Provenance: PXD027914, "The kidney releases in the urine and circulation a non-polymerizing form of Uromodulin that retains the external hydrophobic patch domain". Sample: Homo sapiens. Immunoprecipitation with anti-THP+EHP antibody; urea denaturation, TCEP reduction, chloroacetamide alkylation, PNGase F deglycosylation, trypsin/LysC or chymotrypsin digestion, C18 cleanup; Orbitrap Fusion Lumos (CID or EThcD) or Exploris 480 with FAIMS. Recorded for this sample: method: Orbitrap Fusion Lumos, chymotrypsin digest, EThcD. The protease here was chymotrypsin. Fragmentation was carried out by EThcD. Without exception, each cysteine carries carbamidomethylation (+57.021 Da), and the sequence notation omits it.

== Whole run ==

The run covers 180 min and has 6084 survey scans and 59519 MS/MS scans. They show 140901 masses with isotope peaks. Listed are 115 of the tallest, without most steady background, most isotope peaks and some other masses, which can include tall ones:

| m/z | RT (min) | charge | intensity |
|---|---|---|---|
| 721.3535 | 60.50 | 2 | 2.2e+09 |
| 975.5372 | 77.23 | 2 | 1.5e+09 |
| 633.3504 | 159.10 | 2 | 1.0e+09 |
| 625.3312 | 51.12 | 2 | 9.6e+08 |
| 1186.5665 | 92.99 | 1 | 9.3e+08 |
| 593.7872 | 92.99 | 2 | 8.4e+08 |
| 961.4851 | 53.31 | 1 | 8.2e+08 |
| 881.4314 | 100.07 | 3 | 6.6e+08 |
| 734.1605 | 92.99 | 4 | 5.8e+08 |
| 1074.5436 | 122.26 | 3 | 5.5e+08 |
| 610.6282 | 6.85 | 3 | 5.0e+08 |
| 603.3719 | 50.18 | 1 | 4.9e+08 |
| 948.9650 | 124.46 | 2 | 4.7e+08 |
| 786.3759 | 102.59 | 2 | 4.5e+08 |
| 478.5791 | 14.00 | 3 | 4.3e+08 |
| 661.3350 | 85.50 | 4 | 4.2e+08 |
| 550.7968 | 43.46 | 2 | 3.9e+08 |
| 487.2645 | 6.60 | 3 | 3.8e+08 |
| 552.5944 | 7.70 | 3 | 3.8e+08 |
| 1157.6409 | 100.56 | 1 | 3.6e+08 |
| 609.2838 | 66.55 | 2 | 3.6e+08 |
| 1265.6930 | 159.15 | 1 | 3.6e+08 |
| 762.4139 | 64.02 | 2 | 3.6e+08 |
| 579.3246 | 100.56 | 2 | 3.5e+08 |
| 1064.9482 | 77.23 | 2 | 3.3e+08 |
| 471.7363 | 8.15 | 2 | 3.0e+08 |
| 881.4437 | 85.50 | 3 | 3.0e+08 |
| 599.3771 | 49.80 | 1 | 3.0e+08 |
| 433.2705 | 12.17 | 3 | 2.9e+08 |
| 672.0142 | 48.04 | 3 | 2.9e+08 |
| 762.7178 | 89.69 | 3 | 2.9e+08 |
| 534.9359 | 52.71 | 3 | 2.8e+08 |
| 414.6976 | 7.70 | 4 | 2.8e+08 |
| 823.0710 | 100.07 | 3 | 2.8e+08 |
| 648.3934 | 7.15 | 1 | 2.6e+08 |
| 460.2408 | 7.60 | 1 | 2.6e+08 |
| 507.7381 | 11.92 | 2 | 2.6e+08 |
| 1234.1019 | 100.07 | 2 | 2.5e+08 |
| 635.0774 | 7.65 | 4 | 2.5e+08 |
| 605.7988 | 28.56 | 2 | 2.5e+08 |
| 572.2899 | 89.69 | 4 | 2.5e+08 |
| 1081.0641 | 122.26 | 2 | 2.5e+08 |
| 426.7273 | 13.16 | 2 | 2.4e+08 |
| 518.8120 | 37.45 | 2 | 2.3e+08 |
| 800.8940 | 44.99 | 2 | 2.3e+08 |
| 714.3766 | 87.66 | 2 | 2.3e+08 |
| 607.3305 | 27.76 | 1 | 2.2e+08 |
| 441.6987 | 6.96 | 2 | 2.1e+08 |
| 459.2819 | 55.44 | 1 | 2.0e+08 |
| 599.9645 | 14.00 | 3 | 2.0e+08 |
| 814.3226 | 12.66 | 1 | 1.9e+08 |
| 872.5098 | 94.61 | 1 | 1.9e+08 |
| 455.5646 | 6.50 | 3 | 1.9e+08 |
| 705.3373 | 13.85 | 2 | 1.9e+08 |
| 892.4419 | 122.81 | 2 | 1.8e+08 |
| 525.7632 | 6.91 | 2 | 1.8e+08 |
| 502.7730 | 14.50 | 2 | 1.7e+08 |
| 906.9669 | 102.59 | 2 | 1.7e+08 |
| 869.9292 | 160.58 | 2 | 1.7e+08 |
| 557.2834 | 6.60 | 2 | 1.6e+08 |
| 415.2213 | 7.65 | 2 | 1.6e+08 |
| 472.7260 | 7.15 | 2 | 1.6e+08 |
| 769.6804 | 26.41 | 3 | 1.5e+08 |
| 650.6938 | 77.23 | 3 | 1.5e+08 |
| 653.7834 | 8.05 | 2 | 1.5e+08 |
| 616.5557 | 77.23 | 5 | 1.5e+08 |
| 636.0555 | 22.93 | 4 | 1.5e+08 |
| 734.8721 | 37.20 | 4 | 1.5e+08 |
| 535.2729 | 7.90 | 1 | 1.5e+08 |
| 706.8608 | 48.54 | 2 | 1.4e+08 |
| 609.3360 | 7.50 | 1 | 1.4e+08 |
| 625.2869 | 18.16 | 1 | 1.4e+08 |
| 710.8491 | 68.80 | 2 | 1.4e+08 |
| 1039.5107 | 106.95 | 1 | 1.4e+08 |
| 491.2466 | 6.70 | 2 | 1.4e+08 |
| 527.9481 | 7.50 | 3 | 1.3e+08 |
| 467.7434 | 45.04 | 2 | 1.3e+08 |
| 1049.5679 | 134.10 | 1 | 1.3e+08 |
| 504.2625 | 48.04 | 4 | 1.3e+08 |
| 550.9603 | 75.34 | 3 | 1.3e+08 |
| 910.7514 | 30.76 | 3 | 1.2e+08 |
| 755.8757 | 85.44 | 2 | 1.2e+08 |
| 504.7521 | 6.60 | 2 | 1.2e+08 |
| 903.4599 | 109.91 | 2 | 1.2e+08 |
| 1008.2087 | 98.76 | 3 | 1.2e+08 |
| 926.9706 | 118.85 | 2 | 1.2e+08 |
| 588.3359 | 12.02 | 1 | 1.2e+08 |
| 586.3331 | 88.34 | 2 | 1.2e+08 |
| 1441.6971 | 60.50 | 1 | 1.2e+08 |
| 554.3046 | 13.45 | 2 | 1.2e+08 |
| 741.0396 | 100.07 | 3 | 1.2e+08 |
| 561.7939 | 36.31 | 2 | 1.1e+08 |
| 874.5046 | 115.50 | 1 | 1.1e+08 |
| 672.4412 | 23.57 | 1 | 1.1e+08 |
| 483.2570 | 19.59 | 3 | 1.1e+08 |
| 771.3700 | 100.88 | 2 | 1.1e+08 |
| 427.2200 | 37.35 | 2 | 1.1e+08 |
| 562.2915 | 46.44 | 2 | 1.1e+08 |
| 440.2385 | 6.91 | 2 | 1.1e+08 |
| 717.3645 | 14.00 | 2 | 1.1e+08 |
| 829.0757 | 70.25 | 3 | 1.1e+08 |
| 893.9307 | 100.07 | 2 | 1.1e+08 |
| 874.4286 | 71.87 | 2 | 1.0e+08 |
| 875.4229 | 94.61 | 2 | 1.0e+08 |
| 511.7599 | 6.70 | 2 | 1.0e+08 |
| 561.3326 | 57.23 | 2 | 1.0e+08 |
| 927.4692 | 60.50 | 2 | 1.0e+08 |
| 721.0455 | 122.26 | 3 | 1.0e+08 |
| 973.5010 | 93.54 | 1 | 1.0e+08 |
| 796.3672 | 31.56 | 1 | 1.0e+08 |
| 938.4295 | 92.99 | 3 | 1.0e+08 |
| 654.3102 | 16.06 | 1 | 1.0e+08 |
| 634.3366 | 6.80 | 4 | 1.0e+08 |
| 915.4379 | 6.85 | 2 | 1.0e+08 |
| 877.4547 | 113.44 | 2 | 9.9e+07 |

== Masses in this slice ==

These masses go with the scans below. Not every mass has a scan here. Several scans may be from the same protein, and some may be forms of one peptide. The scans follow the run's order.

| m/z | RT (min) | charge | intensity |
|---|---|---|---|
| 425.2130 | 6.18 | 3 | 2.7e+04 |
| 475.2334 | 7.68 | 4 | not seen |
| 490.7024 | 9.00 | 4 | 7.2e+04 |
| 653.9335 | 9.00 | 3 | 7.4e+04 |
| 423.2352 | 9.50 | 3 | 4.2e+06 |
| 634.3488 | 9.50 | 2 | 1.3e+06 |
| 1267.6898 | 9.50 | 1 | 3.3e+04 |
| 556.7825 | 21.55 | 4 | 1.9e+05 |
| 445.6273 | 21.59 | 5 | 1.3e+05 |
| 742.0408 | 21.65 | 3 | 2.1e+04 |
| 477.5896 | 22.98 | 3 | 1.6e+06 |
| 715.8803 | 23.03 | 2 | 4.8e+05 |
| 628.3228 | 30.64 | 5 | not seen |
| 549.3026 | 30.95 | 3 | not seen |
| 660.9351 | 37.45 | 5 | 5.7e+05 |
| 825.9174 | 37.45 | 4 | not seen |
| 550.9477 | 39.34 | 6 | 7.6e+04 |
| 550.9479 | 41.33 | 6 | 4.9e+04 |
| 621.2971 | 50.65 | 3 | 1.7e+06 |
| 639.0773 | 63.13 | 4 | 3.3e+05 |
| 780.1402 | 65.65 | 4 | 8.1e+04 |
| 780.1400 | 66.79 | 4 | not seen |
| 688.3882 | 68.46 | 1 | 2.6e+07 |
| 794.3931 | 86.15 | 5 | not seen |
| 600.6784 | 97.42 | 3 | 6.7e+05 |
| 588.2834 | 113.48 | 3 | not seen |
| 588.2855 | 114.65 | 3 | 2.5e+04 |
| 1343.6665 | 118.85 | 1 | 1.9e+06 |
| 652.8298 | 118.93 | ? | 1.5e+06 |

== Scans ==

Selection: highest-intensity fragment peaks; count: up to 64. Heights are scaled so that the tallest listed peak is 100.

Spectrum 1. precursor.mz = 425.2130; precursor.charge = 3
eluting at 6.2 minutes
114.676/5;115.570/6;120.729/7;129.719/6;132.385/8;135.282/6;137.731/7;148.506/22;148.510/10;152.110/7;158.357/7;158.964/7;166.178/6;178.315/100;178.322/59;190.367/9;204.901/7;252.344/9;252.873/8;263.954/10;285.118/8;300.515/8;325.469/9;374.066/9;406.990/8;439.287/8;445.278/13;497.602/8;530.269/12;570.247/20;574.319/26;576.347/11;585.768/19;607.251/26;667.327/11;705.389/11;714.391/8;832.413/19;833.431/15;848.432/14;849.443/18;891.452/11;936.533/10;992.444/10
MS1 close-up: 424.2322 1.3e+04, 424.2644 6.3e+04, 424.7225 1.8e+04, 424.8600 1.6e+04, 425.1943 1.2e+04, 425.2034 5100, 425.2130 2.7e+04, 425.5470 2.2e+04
Labelled peaks: 439.287 c3; 570.247 z5; 576.347 c4; 705.389 c5; 891.452 c7; 992.444 z8
Peptide: HKRHEEGHML
Match confidence: highly likely, 90%
Also possible: none in contention
Source protein: Fibronectin (FN1, P02751)

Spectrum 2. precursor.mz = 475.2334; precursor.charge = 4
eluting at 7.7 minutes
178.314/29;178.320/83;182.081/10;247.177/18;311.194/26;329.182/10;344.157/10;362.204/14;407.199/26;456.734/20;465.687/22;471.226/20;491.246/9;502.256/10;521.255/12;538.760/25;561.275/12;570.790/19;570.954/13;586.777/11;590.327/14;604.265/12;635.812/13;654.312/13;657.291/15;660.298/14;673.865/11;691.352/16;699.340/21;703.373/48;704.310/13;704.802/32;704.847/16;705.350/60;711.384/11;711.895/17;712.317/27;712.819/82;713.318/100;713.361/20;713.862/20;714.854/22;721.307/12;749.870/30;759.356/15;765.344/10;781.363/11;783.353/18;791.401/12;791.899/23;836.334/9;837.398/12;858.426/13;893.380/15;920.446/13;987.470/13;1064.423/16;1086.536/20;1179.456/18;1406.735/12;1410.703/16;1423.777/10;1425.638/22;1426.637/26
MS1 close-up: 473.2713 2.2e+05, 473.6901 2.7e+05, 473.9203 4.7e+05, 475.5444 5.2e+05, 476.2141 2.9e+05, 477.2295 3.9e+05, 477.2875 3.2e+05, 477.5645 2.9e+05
Labelled peaks: 311.194 c2; 407.199 c6(2+); 456.734 c7(2+); 471.226 c3; 502.256 z4; 521.255 c8(2+); 570.790 c9(2+); 570.954 c14(3+); 657.291 c5; 699.340 c11(2+); 713.862 y12-H2O(2+); 714.854 z12(2+); 759.356 z6; 791.899 c13(2+); 858.426 z7; 987.470 z8; 1086.536 z9
Peptide: HRCEGRVEVEQKGQW
Match confidence: almost certain, 99%
Also possible: none in contention
Source protein: CD5 antigen-like (CD5L, O43866)

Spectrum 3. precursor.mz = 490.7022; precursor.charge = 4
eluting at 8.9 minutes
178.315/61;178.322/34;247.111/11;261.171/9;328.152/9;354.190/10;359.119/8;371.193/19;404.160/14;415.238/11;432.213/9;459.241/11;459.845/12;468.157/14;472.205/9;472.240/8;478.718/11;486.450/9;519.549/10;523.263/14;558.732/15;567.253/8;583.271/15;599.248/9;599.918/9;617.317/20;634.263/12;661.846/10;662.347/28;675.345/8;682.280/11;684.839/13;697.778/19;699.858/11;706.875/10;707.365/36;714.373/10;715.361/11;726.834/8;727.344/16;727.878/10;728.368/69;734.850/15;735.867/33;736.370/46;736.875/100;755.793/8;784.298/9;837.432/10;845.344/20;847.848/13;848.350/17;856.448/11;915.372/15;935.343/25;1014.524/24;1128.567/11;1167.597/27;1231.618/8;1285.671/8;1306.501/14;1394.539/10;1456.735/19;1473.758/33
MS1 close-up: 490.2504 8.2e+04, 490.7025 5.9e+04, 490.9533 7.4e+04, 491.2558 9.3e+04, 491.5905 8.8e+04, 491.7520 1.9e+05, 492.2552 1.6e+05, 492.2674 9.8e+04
Labelled peaks: 328.152 c5(2+); 404.160 b3; 459.845 b11(3+); 478.718 c8(2+); 486.450 precursor-NH3(4+); 519.549 y13(3+); 558.732 c9(2+); 567.253 z5; 583.271 y5; 599.248 c15(3+); 682.280 z6; 697.778 c11(2+); 845.344 z7; 847.848 c14(2+); 848.350 c14(2+) iso1; 1306.501 z11; 1394.539 c11
Peptide: KCDPHEATCYDDGKTY
Match confidence: almost certain, 99%
Also possible: none in contention
Source protein: Fibronectin (FN1, P02751)

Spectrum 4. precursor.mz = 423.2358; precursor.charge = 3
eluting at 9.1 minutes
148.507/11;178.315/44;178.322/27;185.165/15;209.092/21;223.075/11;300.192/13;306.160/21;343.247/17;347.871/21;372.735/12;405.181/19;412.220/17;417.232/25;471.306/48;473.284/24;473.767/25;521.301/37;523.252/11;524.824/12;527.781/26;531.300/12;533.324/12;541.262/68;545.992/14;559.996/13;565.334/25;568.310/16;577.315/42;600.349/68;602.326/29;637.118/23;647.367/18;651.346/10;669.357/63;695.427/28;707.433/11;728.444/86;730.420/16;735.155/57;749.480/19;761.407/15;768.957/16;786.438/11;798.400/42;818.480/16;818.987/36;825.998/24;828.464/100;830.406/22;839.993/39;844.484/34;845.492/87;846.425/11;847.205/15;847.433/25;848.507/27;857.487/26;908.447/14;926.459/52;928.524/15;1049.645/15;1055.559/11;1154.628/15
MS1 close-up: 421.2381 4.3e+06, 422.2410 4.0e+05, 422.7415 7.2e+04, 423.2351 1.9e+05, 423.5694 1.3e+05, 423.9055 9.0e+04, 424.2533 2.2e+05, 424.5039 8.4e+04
Labelled peaks: 209.092 b2-H2O; 343.247 z3; 347.871 y9(3+); 372.735 y6(2+); 412.220 c4; 417.232 precursor-H2O(3+); 471.306 z4; 521.301 y9(2+); 527.781 c9(2+); 541.262 c5; 577.315 c10(2+); 600.349 z5; 669.357 c6; 728.444 z6; 798.400 c7; 857.487 z7; 926.459 c8; 928.524 z8
Peptide: EPPAEKEQKVL
Match confidence: almost certain, 99%
Also possible: none in contention
Source protein: CD5 antigen-like (CD5L, O43866)

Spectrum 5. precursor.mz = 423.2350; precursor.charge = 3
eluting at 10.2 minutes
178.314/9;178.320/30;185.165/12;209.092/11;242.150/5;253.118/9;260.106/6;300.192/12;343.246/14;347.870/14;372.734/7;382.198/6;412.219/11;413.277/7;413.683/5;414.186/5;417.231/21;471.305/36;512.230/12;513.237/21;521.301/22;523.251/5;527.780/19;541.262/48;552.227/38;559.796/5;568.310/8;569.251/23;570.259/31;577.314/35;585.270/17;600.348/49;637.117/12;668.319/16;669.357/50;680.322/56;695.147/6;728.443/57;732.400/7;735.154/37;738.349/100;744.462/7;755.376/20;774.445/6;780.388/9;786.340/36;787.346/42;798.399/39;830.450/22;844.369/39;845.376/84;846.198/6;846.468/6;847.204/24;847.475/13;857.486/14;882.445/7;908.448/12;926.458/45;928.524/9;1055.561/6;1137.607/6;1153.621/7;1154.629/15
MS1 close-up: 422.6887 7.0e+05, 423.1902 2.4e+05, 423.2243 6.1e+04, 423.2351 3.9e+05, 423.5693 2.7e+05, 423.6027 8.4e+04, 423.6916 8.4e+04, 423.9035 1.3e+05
The same precursor as scan 4. Shared peaks include that scan's y9(2+), y9(3+), z3, z4, z5, z6, z7 and z8.
Labelled peaks: 209.092 b2-H2O; 343.246 z3; 347.870 y9(3+); 372.734 y6(2+); 412.219 c4; 417.231 precursor-H2O(3+); 471.305 z4; 521.301 y9(2+); 527.780 c9(2+); 541.262 c5; 559.796 b10-H2O(2+); 577.314 c10(2+); 600.348 z5; 669.357 c6; 728.443 z6; 744.462 y6; 798.399 c7; 857.486 z7; 926.458 c8; 928.524 z8; 1153.621 c10
Peptide: EPPAEKEQKVL
Match confidence: almost certain, 99%
Also possible: none in contention
Source protein: CD5 antigen-like (CD5L, O43866)

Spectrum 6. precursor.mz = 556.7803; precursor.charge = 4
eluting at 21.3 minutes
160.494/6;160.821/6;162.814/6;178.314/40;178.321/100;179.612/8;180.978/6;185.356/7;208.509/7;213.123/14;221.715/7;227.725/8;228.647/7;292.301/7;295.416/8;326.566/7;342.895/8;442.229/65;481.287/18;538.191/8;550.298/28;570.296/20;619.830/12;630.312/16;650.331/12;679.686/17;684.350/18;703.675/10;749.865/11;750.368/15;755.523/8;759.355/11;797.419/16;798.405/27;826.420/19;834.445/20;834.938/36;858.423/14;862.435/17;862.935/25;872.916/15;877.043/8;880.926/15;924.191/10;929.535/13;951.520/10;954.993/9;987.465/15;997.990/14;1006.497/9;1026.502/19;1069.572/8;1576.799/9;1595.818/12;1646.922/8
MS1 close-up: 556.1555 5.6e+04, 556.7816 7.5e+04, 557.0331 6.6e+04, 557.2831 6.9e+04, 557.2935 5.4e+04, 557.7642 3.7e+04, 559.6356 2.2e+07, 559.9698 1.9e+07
Relative to scan 2, this peptide measures about 326.19 Da heavier. The peaks in common include that scan's z6, z7 and z8. Shifted by that mass, divided by the ion's charge: scan 2's c3 to 797.419 (c7 here), c6(2+) to 570.296 (c10(2+) here), c7(2+) to 619.830 (c11(2+) here), c8(2+) to 684.350 (c12(2+) here), c11(2+) to 862.435 (c15(2+) here).
Labelled peaks: 481.287 c5; 570.296 c10(2+); 619.830 c11(2+); 630.312 z5; 650.331 z11(2+); 679.686 c18(3+); 684.350 c12(2+); 703.675 z18(3+); 759.355 z6; 797.419 c7; 798.405 c14(2+); 858.423 z7; 862.435 c15(2+); 862.935 c15(2+) iso1; 872.916 z14(2+); 880.926 y14(2+); 954.993 c17(2+); 987.465 z8; 997.990 z16(2+); 1026.502 z17(2+); 1595.818 c14
Peptide: VGGLHRCEGRVEVEQKGQW
Match confidence: almost certain, 99%
Also possible: none in contention
Source protein: CD5 antigen-like (CD5L, O43866)

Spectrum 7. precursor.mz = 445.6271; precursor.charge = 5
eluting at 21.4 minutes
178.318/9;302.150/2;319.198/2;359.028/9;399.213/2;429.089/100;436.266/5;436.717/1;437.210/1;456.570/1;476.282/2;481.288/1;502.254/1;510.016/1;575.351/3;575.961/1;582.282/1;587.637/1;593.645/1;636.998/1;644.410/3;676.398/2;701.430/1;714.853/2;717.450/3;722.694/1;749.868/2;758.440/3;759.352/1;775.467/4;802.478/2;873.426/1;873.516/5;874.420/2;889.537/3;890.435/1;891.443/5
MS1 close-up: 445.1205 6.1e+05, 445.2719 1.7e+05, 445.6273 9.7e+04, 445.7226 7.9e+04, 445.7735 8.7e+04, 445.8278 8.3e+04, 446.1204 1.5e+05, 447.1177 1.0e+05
Relative to scan 2, the neutral mass is about 326.19 Da heavier. Recurring here: that scan's z4, z6 and z12(2+).
Labelled peaks: 319.198 c6(2+); 399.213 c7(2+); 456.570 c12(3+); 481.288 c5; 502.254 z4; 582.282 z14(3+); 636.998 c17(3+); 714.853 z12(2+); 759.352 z6
Peptide: VGGLHRCEGRVEVEQKGQW
Match confidence: highly likely, 90%
Also possible: none in contention
Source protein: CD5 antigen-like (CD5L, O43866)

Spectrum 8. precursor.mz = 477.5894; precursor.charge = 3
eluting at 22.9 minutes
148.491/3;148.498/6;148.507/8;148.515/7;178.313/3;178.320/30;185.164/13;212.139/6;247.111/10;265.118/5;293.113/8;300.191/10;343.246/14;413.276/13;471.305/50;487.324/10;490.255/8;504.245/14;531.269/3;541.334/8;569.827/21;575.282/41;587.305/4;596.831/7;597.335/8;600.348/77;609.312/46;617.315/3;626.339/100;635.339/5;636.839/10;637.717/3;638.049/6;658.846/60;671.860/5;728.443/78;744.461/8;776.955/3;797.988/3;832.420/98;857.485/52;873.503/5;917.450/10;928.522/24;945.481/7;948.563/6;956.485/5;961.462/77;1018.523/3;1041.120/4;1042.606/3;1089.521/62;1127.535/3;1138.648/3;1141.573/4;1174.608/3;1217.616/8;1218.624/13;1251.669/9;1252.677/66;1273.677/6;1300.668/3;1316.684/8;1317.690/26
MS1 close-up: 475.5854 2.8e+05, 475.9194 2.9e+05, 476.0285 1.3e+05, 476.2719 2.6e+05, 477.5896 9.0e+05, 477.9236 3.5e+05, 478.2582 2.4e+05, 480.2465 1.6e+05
Compared with scan 4, the neutral mass is about 163.06 Da heavier. Shared peaks include scan 4's z3, z4, z5, z6, z7 and z8. Shifted by that mass, divided by the ion's charge: scan 4's c4 to 575.282 (c5 here), c6 to 832.420 (c7 here), c7 to 961.462 (c8 here), c8 to 1089.521 (c9 here), c9(2+) to 609.312 (c10(2+) here).
Labelled peaks: 265.118 a2; 293.113 b2; 343.246 z3; 471.305 z4; 487.324 y4; 504.245 c4; 569.827 y10(2+); 575.282 c5; 600.348 z5; 609.312 c10(2+); 626.339 z11(2+); 658.846 c11(2+); 728.443 z6; 744.461 y6; 832.420 c7; 857.485 z7; 873.503 y7; 928.522 z8; 961.462 c8; 1089.521 c9; 1138.648 y10; 1217.616 c10; 1251.669 z11; 1252.677 z11+H; 1316.684 c11
Peptide: YEPPAEKEQKVL
Match confidence: almost certain, 99%
Also possible: none in contention
Source protein: CD5 antigen-like (CD5L, O43866)

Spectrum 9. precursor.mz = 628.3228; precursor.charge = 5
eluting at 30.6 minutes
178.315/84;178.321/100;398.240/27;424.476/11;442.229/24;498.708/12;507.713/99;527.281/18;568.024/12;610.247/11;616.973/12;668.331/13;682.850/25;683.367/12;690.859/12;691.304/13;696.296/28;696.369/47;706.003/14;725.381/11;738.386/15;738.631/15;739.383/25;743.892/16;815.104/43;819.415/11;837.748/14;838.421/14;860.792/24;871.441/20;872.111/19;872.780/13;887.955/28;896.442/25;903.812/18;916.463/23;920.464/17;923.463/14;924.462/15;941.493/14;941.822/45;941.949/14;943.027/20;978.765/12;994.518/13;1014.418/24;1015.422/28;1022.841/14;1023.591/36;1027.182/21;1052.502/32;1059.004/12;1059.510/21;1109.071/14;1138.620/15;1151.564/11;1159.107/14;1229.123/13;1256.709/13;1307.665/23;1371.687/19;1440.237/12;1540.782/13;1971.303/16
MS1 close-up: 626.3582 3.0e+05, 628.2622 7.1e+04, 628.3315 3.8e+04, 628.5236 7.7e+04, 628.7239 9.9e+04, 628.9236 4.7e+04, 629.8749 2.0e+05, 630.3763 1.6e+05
Labelled peaks: 398.240 c4; 527.281 c5; 682.850 z11(2+); 683.367 c7; 690.859 y11(2+); 696.296 z5; 696.369 c20(3+); 706.003 z18(3+); 739.383 c21(3+); 743.892 c15(2+); 815.104 c23(3+); 819.415 z21(3+); 860.792 c24(3+); 871.441 z23(3+); 887.955 c17(2+); 916.463 c18(2+); 923.463 z7; 924.462 z7+H; 941.493 c26(3+); 941.822 c26(3+) iso1; 994.518 c19(2+); 1023.591 c10; 1052.502 z8; 1138.620 c11; 1151.564 z9; 1307.665 z10
Peptide: SPVPEGVRLADGPGHCKGRVEVKHQNQW
Match confidence: almost certain, 99%
Also possible: none in contention
Source protein: CD5 antigen-like (CD5L, O43866)

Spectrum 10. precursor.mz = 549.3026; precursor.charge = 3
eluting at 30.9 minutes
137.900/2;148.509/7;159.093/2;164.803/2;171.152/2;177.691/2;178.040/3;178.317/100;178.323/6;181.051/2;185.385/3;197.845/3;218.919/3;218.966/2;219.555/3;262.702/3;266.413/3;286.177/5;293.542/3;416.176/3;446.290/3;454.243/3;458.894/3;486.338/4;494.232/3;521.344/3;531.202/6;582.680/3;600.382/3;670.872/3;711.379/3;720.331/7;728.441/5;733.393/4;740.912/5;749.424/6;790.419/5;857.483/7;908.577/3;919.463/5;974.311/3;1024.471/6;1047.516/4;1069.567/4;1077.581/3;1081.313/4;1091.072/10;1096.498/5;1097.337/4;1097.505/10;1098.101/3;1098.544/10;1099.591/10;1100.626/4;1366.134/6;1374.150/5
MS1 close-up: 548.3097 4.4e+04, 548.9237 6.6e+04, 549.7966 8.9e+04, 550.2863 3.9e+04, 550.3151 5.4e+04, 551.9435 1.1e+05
Labelled peaks: 486.338 c5; 600.382 c6; 728.441 c7; 740.912 b15(2+); 749.424 c15(2+); 790.419 z8; 857.483 c8; 919.463 z9; 1047.516 z10
Peptide: VAIKGNQESPKATGVF
Match confidence: highly likely, 90%
Also possible: none in contention
Source protein: Fibronectin (FN1, P02751)

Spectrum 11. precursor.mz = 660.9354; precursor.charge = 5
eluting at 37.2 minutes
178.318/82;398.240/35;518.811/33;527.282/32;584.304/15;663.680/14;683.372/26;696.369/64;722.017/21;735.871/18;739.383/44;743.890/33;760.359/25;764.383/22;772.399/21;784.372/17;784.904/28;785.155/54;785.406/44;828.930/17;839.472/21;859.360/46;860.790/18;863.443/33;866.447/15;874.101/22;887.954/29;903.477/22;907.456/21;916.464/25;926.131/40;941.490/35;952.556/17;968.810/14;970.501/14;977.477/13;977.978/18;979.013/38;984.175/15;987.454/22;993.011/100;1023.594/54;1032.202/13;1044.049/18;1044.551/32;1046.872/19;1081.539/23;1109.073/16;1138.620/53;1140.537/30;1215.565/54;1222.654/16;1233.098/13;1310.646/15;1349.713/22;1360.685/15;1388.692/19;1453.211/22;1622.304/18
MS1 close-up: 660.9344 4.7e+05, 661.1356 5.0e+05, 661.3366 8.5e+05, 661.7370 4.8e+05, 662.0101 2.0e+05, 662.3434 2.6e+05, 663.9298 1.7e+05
Relative to scan 9, the neutral mass is about 163.06 Da heavier. Shared peaks include scan 9's c7, c10, c11, c17(2+), c20(3+), c21(3+), c24(3+) and c26(3+). Shifted by that mass, divided by the ion's charge: that scan's y11(2+) to 772.399 (y12(2+) here), z5 to 859.360 (z6 here), z8 to 1215.565 (z9 here), z11(2+) to 764.383 (z12(2+) here), z18(3+) to 760.359 (z19(3+) here).
Labelled peaks: 398.240 c4; 527.282 c5; 584.304 c6; 683.372 c7; 696.369 c20(3+); 722.017 z18(3+); 735.871 z11(2+); 739.383 c21(3+); 760.359 z19(3+); 764.383 z12(2+); 772.399 y12(2+); 839.472 c8; 859.360 z6; 860.790 c24(3+); 887.954 c17(2+); 903.477 c25(3+); 907.456 y14-H2O(2+); 941.490 c26(3+); 952.556 c9; 968.810 z25(3+); 984.175 c27(3+); 987.454 z7; 1023.594 c10; 1044.049 c20(2+); 1044.551 c20(2+) iso1; 1138.620 c11; 1215.565 z9; 1349.713 c14
Peptide: SPVPEGVRLADGPGHCKGRVEVKHQNQWY
Match confidence: almost certain, 99%
Also possible: none in contention
Source protein: CD5 antigen-like (CD5L, O43866)

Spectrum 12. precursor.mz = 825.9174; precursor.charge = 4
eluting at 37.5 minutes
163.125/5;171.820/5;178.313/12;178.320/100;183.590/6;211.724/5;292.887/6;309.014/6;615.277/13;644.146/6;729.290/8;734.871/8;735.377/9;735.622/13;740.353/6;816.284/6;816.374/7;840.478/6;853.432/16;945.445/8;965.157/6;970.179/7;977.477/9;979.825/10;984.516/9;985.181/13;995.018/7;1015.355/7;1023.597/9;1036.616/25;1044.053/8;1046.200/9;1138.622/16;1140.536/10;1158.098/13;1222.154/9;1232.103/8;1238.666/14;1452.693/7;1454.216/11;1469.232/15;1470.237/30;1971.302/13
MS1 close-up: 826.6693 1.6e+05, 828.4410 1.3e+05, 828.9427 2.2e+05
Same neutral mass as scan 11, at another charge and at about the same time. Recurring here: scan 11's c10, c11 and c20(2+).
Labelled peaks: 734.871 y11-H2O(2+); 735.377 b15(2+); 977.477 b19-NH3(2+); 1023.597 c10; 1044.053 c20(2+); 1046.200 c28(3+); 1138.622 c11; 1158.098 c22(2+); 1222.154 c23(2+); 1232.103 z21(2+); 1452.693 z25(2+)
Peptide: SPVPEGVRLADGPGHCKGRVEVKHQNQWY
Match confidence: highly likely, 90%
Also possible: none in contention
Source protein: CD5 antigen-like (CD5L, O43866)

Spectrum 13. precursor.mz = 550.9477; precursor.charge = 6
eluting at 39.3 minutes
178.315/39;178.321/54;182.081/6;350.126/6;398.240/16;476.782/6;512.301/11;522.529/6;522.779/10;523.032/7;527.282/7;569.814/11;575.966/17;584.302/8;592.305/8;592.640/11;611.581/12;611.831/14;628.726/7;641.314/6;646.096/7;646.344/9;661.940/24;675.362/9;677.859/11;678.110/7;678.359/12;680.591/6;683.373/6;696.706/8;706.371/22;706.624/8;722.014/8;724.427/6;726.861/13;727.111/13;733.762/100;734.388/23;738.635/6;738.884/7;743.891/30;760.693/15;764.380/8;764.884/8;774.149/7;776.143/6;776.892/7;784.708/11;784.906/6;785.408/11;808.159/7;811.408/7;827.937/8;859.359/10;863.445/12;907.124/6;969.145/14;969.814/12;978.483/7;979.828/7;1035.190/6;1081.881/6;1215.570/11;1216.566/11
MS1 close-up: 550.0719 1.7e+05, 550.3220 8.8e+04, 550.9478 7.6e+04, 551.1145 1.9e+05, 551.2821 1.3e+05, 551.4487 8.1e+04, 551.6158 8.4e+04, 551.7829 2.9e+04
The same neutral mass as scan 11, in a different charge state, but 2 min later. Shared peaks include that scan's c4, c5, c6, c7, z6, z9, z12(2+) and z18(3+).
Labelled peaks: 182.081 y1; 398.240 c4; 476.782 c9(2+); 512.301 c10(2+); 527.282 c5; 569.814 c11(2+); 584.302 c6; 592.305 c17(3+); 592.640 c17(3+) iso1; 675.362 c14(2+); 683.373 c7; 722.014 z18(3+); 726.861 b15-NH3(2+); 764.380 z12(2+); 764.884 z12(2+) iso1; 859.359 z6; 1215.570 z9; 1216.566 z9+H
Peptide: SPVPEGVRLADGPGHCKGRVEVKHQNQWY
Match confidence: almost certain, 98%
Also possible: none in contention
Source protein: CD5 antigen-like (CD5L, O43866)

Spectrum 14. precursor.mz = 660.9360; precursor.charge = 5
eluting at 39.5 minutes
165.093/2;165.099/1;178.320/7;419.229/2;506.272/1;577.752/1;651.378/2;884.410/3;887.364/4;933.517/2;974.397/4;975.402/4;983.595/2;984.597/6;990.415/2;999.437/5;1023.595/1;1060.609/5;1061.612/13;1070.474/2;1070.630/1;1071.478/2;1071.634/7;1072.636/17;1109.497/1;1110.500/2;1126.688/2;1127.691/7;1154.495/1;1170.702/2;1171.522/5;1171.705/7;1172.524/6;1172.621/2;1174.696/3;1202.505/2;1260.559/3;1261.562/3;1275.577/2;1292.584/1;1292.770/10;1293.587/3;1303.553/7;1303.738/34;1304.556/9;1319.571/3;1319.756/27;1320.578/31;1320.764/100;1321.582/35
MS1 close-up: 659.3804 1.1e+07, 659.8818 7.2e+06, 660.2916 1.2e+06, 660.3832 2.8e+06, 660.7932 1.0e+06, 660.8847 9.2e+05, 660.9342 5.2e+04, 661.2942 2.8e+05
Labelled peaks: 1023.595 c10
Peptide: SPVPEGVRLADGPGHCKGRVEVKHQNQWY
Match confidence: about even, 60%
Also possible: none in contention
Source protein: CD5 antigen-like (CD5L, O43866), if the peptide is right

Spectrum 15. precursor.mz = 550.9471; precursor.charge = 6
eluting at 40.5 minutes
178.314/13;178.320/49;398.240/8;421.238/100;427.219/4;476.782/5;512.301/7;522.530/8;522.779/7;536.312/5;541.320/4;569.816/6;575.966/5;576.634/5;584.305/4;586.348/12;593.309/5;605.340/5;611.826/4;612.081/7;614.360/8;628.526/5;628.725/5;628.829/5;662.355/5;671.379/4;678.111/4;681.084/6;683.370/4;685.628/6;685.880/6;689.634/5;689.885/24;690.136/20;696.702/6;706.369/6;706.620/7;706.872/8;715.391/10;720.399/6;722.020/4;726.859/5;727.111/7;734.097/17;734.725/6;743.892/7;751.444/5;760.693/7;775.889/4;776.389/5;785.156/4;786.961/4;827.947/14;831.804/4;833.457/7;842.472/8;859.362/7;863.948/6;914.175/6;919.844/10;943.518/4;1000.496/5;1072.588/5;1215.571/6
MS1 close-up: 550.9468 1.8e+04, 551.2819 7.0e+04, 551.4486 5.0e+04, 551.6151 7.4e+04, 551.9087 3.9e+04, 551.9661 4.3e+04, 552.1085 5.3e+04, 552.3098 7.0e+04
Same neutral mass as scan 11, at another charge, but 3 min later. Recurring here: scan 11's c4, c6, c7, z6, z9 and z18(3+).
Labelled peaks: 398.240 c4; 476.782 c9(2+); 512.301 c10(2+); 569.816 c11(2+); 584.305 c6; 683.370 c7; 722.020 z18(3+); 726.859 b15-NH3(2+); 859.362 z6; 1215.571 z9
Peptide: SPVPEGVRLADGPGHCKGRVEVKHQNQWY
Match confidence: highly likely, 90%
Also possible: none in contention
Source protein: CD5 antigen-like (CD5L, O43866)

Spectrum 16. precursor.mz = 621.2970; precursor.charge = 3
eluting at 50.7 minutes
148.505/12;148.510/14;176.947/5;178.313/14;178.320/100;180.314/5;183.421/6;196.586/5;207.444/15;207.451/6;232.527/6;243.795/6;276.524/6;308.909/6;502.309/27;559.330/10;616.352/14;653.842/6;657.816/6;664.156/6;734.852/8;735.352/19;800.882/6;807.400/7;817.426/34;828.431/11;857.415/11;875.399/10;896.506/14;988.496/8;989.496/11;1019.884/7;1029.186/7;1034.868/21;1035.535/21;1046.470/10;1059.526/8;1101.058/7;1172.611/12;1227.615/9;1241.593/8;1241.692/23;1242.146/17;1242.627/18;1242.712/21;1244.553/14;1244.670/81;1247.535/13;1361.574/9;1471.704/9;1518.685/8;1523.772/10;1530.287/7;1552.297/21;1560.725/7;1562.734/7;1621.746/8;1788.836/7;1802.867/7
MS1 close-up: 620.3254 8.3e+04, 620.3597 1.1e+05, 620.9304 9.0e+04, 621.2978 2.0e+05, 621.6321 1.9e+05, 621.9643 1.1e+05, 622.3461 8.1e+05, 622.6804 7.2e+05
Labelled peaks: 502.309 c4; 559.330 c5; 616.352 c6; 735.352 c14(2+); 817.426 c8; 857.415 c16(2+); 875.399 z7; 988.496 c10; 1046.470 z9; 1059.526 c11; 1172.611 c12; 1247.535 z11; 1361.574 z13; 1518.685 z14+H
Peptide: VQTRGGNSNGALCHFPF
Match confidence: almost certain, 99%
Also possible: none in contention
Source protein: Fibronectin (FN1, P02751)

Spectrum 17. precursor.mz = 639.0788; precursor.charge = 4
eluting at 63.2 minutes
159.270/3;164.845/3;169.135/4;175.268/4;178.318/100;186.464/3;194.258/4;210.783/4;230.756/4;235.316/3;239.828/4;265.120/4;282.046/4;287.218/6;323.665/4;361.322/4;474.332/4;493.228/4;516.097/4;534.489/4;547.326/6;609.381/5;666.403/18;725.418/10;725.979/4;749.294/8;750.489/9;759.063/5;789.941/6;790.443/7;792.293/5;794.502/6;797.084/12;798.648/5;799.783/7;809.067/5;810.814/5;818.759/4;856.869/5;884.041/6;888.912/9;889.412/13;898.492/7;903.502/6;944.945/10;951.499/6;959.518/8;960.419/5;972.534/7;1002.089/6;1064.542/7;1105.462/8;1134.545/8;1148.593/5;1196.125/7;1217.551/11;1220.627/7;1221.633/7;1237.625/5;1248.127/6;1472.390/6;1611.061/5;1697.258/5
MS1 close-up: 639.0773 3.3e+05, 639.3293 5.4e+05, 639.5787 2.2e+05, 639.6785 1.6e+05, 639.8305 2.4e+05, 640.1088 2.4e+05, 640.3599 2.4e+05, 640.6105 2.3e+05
Labelled peaks: 287.218 c2; 547.326 c10(2+); 609.381 c5; 666.403 c6; 725.418 c13(2+); 749.294 z7; 759.063 c21(3+); 789.941 c14(2+); 790.443 c14(2+) iso1; 794.502 c7; 797.084 c22(3+); 888.912 y16(2+); 889.412 y16(2+) iso1; 903.502 c16(2+); 944.945 z17(2+); 1105.462 z10; 1134.545 z21(2+)
Peptide: IRQPPGKGLEWIGEINHSGSTNY
Match confidence: almost certain, 99%
Also possible: none in contention
Source protein: Immunoglobulin heavy variable 4-34 (IGHV4-34, P06331)

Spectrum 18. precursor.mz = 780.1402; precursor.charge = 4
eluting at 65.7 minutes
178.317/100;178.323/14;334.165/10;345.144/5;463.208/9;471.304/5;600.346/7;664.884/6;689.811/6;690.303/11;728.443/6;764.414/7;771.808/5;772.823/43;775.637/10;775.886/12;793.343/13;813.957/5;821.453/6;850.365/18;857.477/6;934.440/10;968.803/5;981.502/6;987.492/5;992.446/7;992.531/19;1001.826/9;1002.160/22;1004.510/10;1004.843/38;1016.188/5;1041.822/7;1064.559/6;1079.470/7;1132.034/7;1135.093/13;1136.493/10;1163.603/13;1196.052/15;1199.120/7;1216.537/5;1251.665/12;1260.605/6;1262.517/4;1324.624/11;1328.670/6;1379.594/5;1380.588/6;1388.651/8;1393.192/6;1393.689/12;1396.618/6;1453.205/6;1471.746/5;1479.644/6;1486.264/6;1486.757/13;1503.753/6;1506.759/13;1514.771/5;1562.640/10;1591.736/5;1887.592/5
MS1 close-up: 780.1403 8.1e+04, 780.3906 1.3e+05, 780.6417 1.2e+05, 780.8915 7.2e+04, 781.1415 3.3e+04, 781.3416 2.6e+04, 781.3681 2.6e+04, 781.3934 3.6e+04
Against scan 8, this peptide measures about 1686.79 Da heavier. Shared peaks include that scan's z4, z5, z6, z7 and z11.
Labelled peaks: 334.165 c2; 463.208 c3; 471.304 z4; 600.346 z5; 728.443 z6; 764.414 z13(2+); 775.637 precursor-H2O(4+); 775.886 precursor-NH3(4+); 793.343 c6; 850.365 c7; 857.477 z7; 934.440 c18(2+); 968.803 c27(3+); 992.446 c9; 1001.826 c28(3+); 1002.160 c28(3+) iso1; 1079.470 c10; 1135.093 z22(2+); 1136.493 c11; 1163.603 z23(2+); 1196.052 c23(2+); 1251.665 z11; 1324.624 c25(2+); 1328.670 z26(2+); 1388.651 c26(2+); 1393.192 z27(2+); 1393.689 z27(2+) iso1; 1591.736 c16
Peptide: CRELGCGAASGTPSGILYEPPAEKEQKVL
Match confidence: almost certain, 99%
Also possible: none in contention
Source protein: CD5 antigen-like (CD5L, O43866)

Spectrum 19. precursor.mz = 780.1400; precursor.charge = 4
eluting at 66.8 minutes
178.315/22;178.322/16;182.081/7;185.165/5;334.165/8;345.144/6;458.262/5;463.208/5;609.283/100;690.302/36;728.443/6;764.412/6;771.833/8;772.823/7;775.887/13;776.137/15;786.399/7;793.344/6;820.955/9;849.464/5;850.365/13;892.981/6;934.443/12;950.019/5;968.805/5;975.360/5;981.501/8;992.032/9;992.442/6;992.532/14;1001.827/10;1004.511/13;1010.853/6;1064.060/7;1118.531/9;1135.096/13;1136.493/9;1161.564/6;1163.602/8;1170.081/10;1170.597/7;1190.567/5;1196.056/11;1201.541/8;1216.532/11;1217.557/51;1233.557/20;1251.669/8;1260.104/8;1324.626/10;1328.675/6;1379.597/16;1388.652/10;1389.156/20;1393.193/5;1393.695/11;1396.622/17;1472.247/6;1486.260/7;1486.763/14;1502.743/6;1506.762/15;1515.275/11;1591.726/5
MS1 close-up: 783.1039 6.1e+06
The same precursor as scan 18. The peaks in common include that scan's c28(3+), z6, z11, z13(2+), z22(2+), z23(2+), z26(2+) and z27(2+).
Labelled peaks: 334.165 c2; 463.208 c3; 728.443 z6; 764.412 z13(2+); 775.887 precursor-NH3(4+); 776.137 precursor-NH3(4+) iso1; 793.344 c6; 820.955 z14(2+); 849.464 z15(2+); 850.365 c7; 892.981 z16(2+); 934.443 c18(2+); 968.805 c27(3+); 992.032 z18(2+); 992.442 c9; 992.532 z18(2+) iso1; 1001.827 c28(3+); 1064.060 z20(2+); 1135.096 z22(2+); 1136.493 c11; 1163.602 z23(2+); 1196.056 c23(2+); 1251.669 z11; 1260.104 c24(2+); 1324.626 c25(2+); 1328.675 z26(2+); 1388.652 c26(2+); 1389.156 c26(2+) iso1; 1393.193 z27(2+); 1393.695 z27(2+) iso1; 1591.726 c16
Peptide: CRELGCGAASGTPSGILYEPPAEKEQKVL
Match confidence: almost certain, 99%
Also possible: none in contention
Source protein: CD5 antigen-like (CD5L, O43866)

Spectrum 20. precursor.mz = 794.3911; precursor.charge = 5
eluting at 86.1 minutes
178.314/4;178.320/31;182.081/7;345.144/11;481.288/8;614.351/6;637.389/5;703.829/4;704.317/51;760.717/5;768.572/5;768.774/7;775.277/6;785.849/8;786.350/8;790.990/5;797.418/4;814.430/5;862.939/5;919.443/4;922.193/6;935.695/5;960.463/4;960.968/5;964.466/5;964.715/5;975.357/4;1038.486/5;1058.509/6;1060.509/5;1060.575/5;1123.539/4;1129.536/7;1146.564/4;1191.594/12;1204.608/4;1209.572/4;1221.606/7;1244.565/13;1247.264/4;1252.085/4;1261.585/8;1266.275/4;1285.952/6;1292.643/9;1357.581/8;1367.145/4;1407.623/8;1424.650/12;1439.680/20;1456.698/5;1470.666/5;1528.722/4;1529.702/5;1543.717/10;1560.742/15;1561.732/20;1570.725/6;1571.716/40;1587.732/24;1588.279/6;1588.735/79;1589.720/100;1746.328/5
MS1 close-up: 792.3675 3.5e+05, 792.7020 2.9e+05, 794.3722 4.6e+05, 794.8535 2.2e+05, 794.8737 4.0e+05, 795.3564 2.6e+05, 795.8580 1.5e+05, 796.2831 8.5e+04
Labelled peaks: 481.288 c5; 637.389 c6; 760.717 c20(3+); 790.990 precursor-NH3(5+); 797.418 c7; 1038.486 c27(3+); 1123.539 z20(2+); 1204.608 b11-NH3; 1252.085 z22(2+); 1587.732 y14-NH3; 1588.735 z14
Peptide: VGGLHRCEGRVEVEQKGQWGTVCDDGWDIKDVAVL
Match confidence: highly likely, 90%
Also possible: none in contention
Source protein: CD5 antigen-like (CD5L, O43866)

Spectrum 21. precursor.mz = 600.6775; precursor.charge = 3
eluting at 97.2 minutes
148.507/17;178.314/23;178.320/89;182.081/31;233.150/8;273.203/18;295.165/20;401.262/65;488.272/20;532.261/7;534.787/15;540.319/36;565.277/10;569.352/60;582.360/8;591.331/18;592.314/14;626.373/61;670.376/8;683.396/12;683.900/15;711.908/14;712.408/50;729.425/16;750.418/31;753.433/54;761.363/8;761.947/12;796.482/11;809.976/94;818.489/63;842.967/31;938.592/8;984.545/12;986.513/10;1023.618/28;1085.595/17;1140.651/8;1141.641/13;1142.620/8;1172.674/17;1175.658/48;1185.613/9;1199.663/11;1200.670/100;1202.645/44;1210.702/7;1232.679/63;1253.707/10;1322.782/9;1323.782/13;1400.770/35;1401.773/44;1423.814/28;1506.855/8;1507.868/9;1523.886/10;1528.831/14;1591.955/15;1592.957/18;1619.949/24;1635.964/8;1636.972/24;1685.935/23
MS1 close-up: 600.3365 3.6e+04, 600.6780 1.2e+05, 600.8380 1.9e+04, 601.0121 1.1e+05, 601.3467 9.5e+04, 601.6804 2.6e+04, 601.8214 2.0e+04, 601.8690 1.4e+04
Labelled peaks: 182.081 y1; 273.203 c2; 295.165 y2; 401.262 c3; 569.352 c5; 591.331 b6-H2O; 592.314 b6-NH3; 626.373 c6; 753.433 b14(2+); 761.947 c14(2+); 809.976 b15(2+); 818.489 c15(2+); 842.967 z15(2+); 1175.658 z10; 1232.679 z11; 1400.770 z13; 1401.773 z13+H; 1528.831 z14; 1635.964 c15; 1685.935 z15+H
Peptide: VRQAPGKGLEWIGIIY
Match confidence: highly likely, 90%
Also possible: none in contention

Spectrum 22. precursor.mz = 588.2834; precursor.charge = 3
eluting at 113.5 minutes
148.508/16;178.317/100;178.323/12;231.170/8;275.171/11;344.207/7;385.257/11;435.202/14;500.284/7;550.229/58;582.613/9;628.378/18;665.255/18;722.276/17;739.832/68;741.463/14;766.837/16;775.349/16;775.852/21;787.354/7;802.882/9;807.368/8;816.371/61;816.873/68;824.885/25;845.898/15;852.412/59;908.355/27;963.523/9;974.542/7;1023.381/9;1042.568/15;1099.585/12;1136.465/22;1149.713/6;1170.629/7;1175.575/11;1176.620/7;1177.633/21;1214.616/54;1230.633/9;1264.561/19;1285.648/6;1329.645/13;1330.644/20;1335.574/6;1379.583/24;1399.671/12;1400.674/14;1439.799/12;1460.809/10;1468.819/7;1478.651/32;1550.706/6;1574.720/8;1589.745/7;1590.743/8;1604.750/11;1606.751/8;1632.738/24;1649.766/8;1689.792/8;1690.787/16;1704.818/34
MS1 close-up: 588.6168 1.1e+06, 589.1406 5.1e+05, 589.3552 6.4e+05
Labelled peaks: 231.170 y2; 275.171 c3; 385.257 z4; 435.202 c4; 500.284 z5; 550.229 c5; 628.378 z6; 665.255 c6; 722.276 c7; 739.832 c13(2+); 741.463 z7; 766.837 b14(2+); 775.349 c14(2+); 775.852 c14(2+) iso1; 802.882 y14(2+); 807.368 b15-H2O(2+); 816.371 b15(2+); 816.873 b15(2+) iso1; 824.885 c15(2+); 908.355 c8; 1023.381 c9; 1042.568 z9; 1099.585 z10; 1136.465 c10; 1214.616 z11; 1230.633 y11; 1264.561 c11; 1329.645 z12; 1330.644 z12+H; 1379.583 c12; 1478.651 c13; 1589.745 z14+H; 1590.743 z14+H iso1; 1604.750 y14; 1689.792 z15; 1690.787 z15+H
Peptide: GTVCDDGWDIKDVAVL
Match confidence: almost certain, 99%
Also possible: none in contention
Source protein: CD5 antigen-like (CD5L, O43866)

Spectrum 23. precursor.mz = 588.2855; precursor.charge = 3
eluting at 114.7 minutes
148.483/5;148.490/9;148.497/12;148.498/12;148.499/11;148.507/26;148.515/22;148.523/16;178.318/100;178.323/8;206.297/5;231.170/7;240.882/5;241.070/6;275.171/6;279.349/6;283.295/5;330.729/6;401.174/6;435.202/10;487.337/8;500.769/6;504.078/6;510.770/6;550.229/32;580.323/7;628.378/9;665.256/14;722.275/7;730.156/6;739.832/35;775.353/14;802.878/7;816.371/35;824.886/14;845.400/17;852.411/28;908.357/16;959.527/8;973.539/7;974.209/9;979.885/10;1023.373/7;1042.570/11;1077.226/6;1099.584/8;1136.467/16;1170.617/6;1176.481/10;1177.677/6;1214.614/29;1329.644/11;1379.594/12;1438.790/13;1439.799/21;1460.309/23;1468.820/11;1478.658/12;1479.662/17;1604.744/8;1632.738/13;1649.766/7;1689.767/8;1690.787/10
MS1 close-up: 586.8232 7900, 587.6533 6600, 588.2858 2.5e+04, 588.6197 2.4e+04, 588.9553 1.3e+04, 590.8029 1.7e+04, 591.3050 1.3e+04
Same precursor as scan 22. The peaks in common include scan 22's c15(2+), y2, y14(2+), z6, z9, z10, z11 and z12.
Labelled peaks: 231.170 y2; 275.171 c3; 435.202 c4; 550.229 c5; 628.378 z6; 665.256 c6; 722.275 c7; 739.832 c13(2+); 775.353 c14(2+); 802.878 y14(2+); 816.371 b15(2+); 824.886 c15(2+); 845.400 z15(2+); 908.357 c8; 1042.570 z9; 1099.584 z10; 1136.467 c10; 1214.614 z11; 1329.644 z12; 1379.594 c12; 1478.658 c13; 1479.662 c13 iso1
Peptide: GTVCDDGWDIKDVAVL
Match confidence: almost certain, 99%
Also possible: none in contention
Source protein: CD5 antigen-like (CD5L, O43866)

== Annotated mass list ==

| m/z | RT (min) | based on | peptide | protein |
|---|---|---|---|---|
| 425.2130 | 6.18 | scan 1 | HKRHEEGHML | FN1 |
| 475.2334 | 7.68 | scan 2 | HRCEGRVEVEQKGQW | CD5L |
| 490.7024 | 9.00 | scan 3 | KCDPHEATCYDDGKTY | FN1 |
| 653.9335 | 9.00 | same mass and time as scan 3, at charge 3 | KCDPHEATCYDDGKTY | FN1 |
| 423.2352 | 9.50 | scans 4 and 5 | EPPAEKEQKVL | CD5L |
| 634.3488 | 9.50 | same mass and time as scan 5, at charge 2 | EPPAEKEQKVL | CD5L |
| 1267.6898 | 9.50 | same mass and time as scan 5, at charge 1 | EPPAEKEQKVL | CD5L |
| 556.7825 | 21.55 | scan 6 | VGGLHRCEGRVEVEQKGQW | CD5L |
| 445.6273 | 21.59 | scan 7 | VGGLHRCEGRVEVEQKGQW | CD5L |
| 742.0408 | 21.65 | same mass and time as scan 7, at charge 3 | VGGLHRCEGRVEVEQKGQW | CD5L |
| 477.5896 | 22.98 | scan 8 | YEPPAEKEQKVL | CD5L |
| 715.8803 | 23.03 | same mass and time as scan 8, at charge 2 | YEPPAEKEQKVL | CD5L |
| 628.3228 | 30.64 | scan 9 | SPVPEGVRLADGPGHCKGRVEVKHQNQW | CD5L |
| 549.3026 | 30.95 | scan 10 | VAIKGNQESPKATGVF | FN1 |
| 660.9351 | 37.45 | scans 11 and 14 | SPVPEGVRLADGPGHCKGRVEVKHQNQWY | CD5L |
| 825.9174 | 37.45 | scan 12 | SPVPEGVRLADGPGHCKGRVEVKHQNQWY | CD5L |
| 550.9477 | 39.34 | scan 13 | SPVPEGVRLADGPGHCKGRVEVKHQNQWY | CD5L |
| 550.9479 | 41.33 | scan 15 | SPVPEGVRLADGPGHCKGRVEVKHQNQWY | CD5L |
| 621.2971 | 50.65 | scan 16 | VQTRGGNSNGALCHFPF | FN1 |
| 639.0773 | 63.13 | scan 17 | IRQPPGKGLEWIGEINHSGSTNY | IGHV4-34 |
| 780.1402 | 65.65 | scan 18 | CRELGCGAASGTPSGILYEPPAEKEQKVL | CD5L |
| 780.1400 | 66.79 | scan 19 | CRELGCGAASGTPSGILYEPPAEKEQKVL | CD5L |
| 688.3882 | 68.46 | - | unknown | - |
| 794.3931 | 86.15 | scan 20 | VGGLHRCEGRVEVEQKGQWGTVCDDGWDIKDVAVL | CD5L |
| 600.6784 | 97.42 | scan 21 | VRQAPGKGLEWIGIIY | - |
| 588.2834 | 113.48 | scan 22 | GTVCDDGWDIKDVAVL | CD5L |
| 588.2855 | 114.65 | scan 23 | GTVCDDGWDIKDVAVL | CD5L |
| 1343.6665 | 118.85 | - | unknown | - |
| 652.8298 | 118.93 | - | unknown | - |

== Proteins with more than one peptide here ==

- Scans 1, 3, 10 and 16: 4 peptides of Fibronectin (FN1, P02751). These scans cover residues 408-424, 532-541, 1067-1082 and 2378-2393 of its 2477 residues.
- Scans 2, 4, 5, 6, 7, 8, 9, 11, 12, 13, 15, 18, 19, 20, 22 and 23: 9 peptides of CD5 antigen-like (CD5L, O43866). These scans cover residues 27-90 and 132-160 of its 347 residues. Scan 14 may belong here too.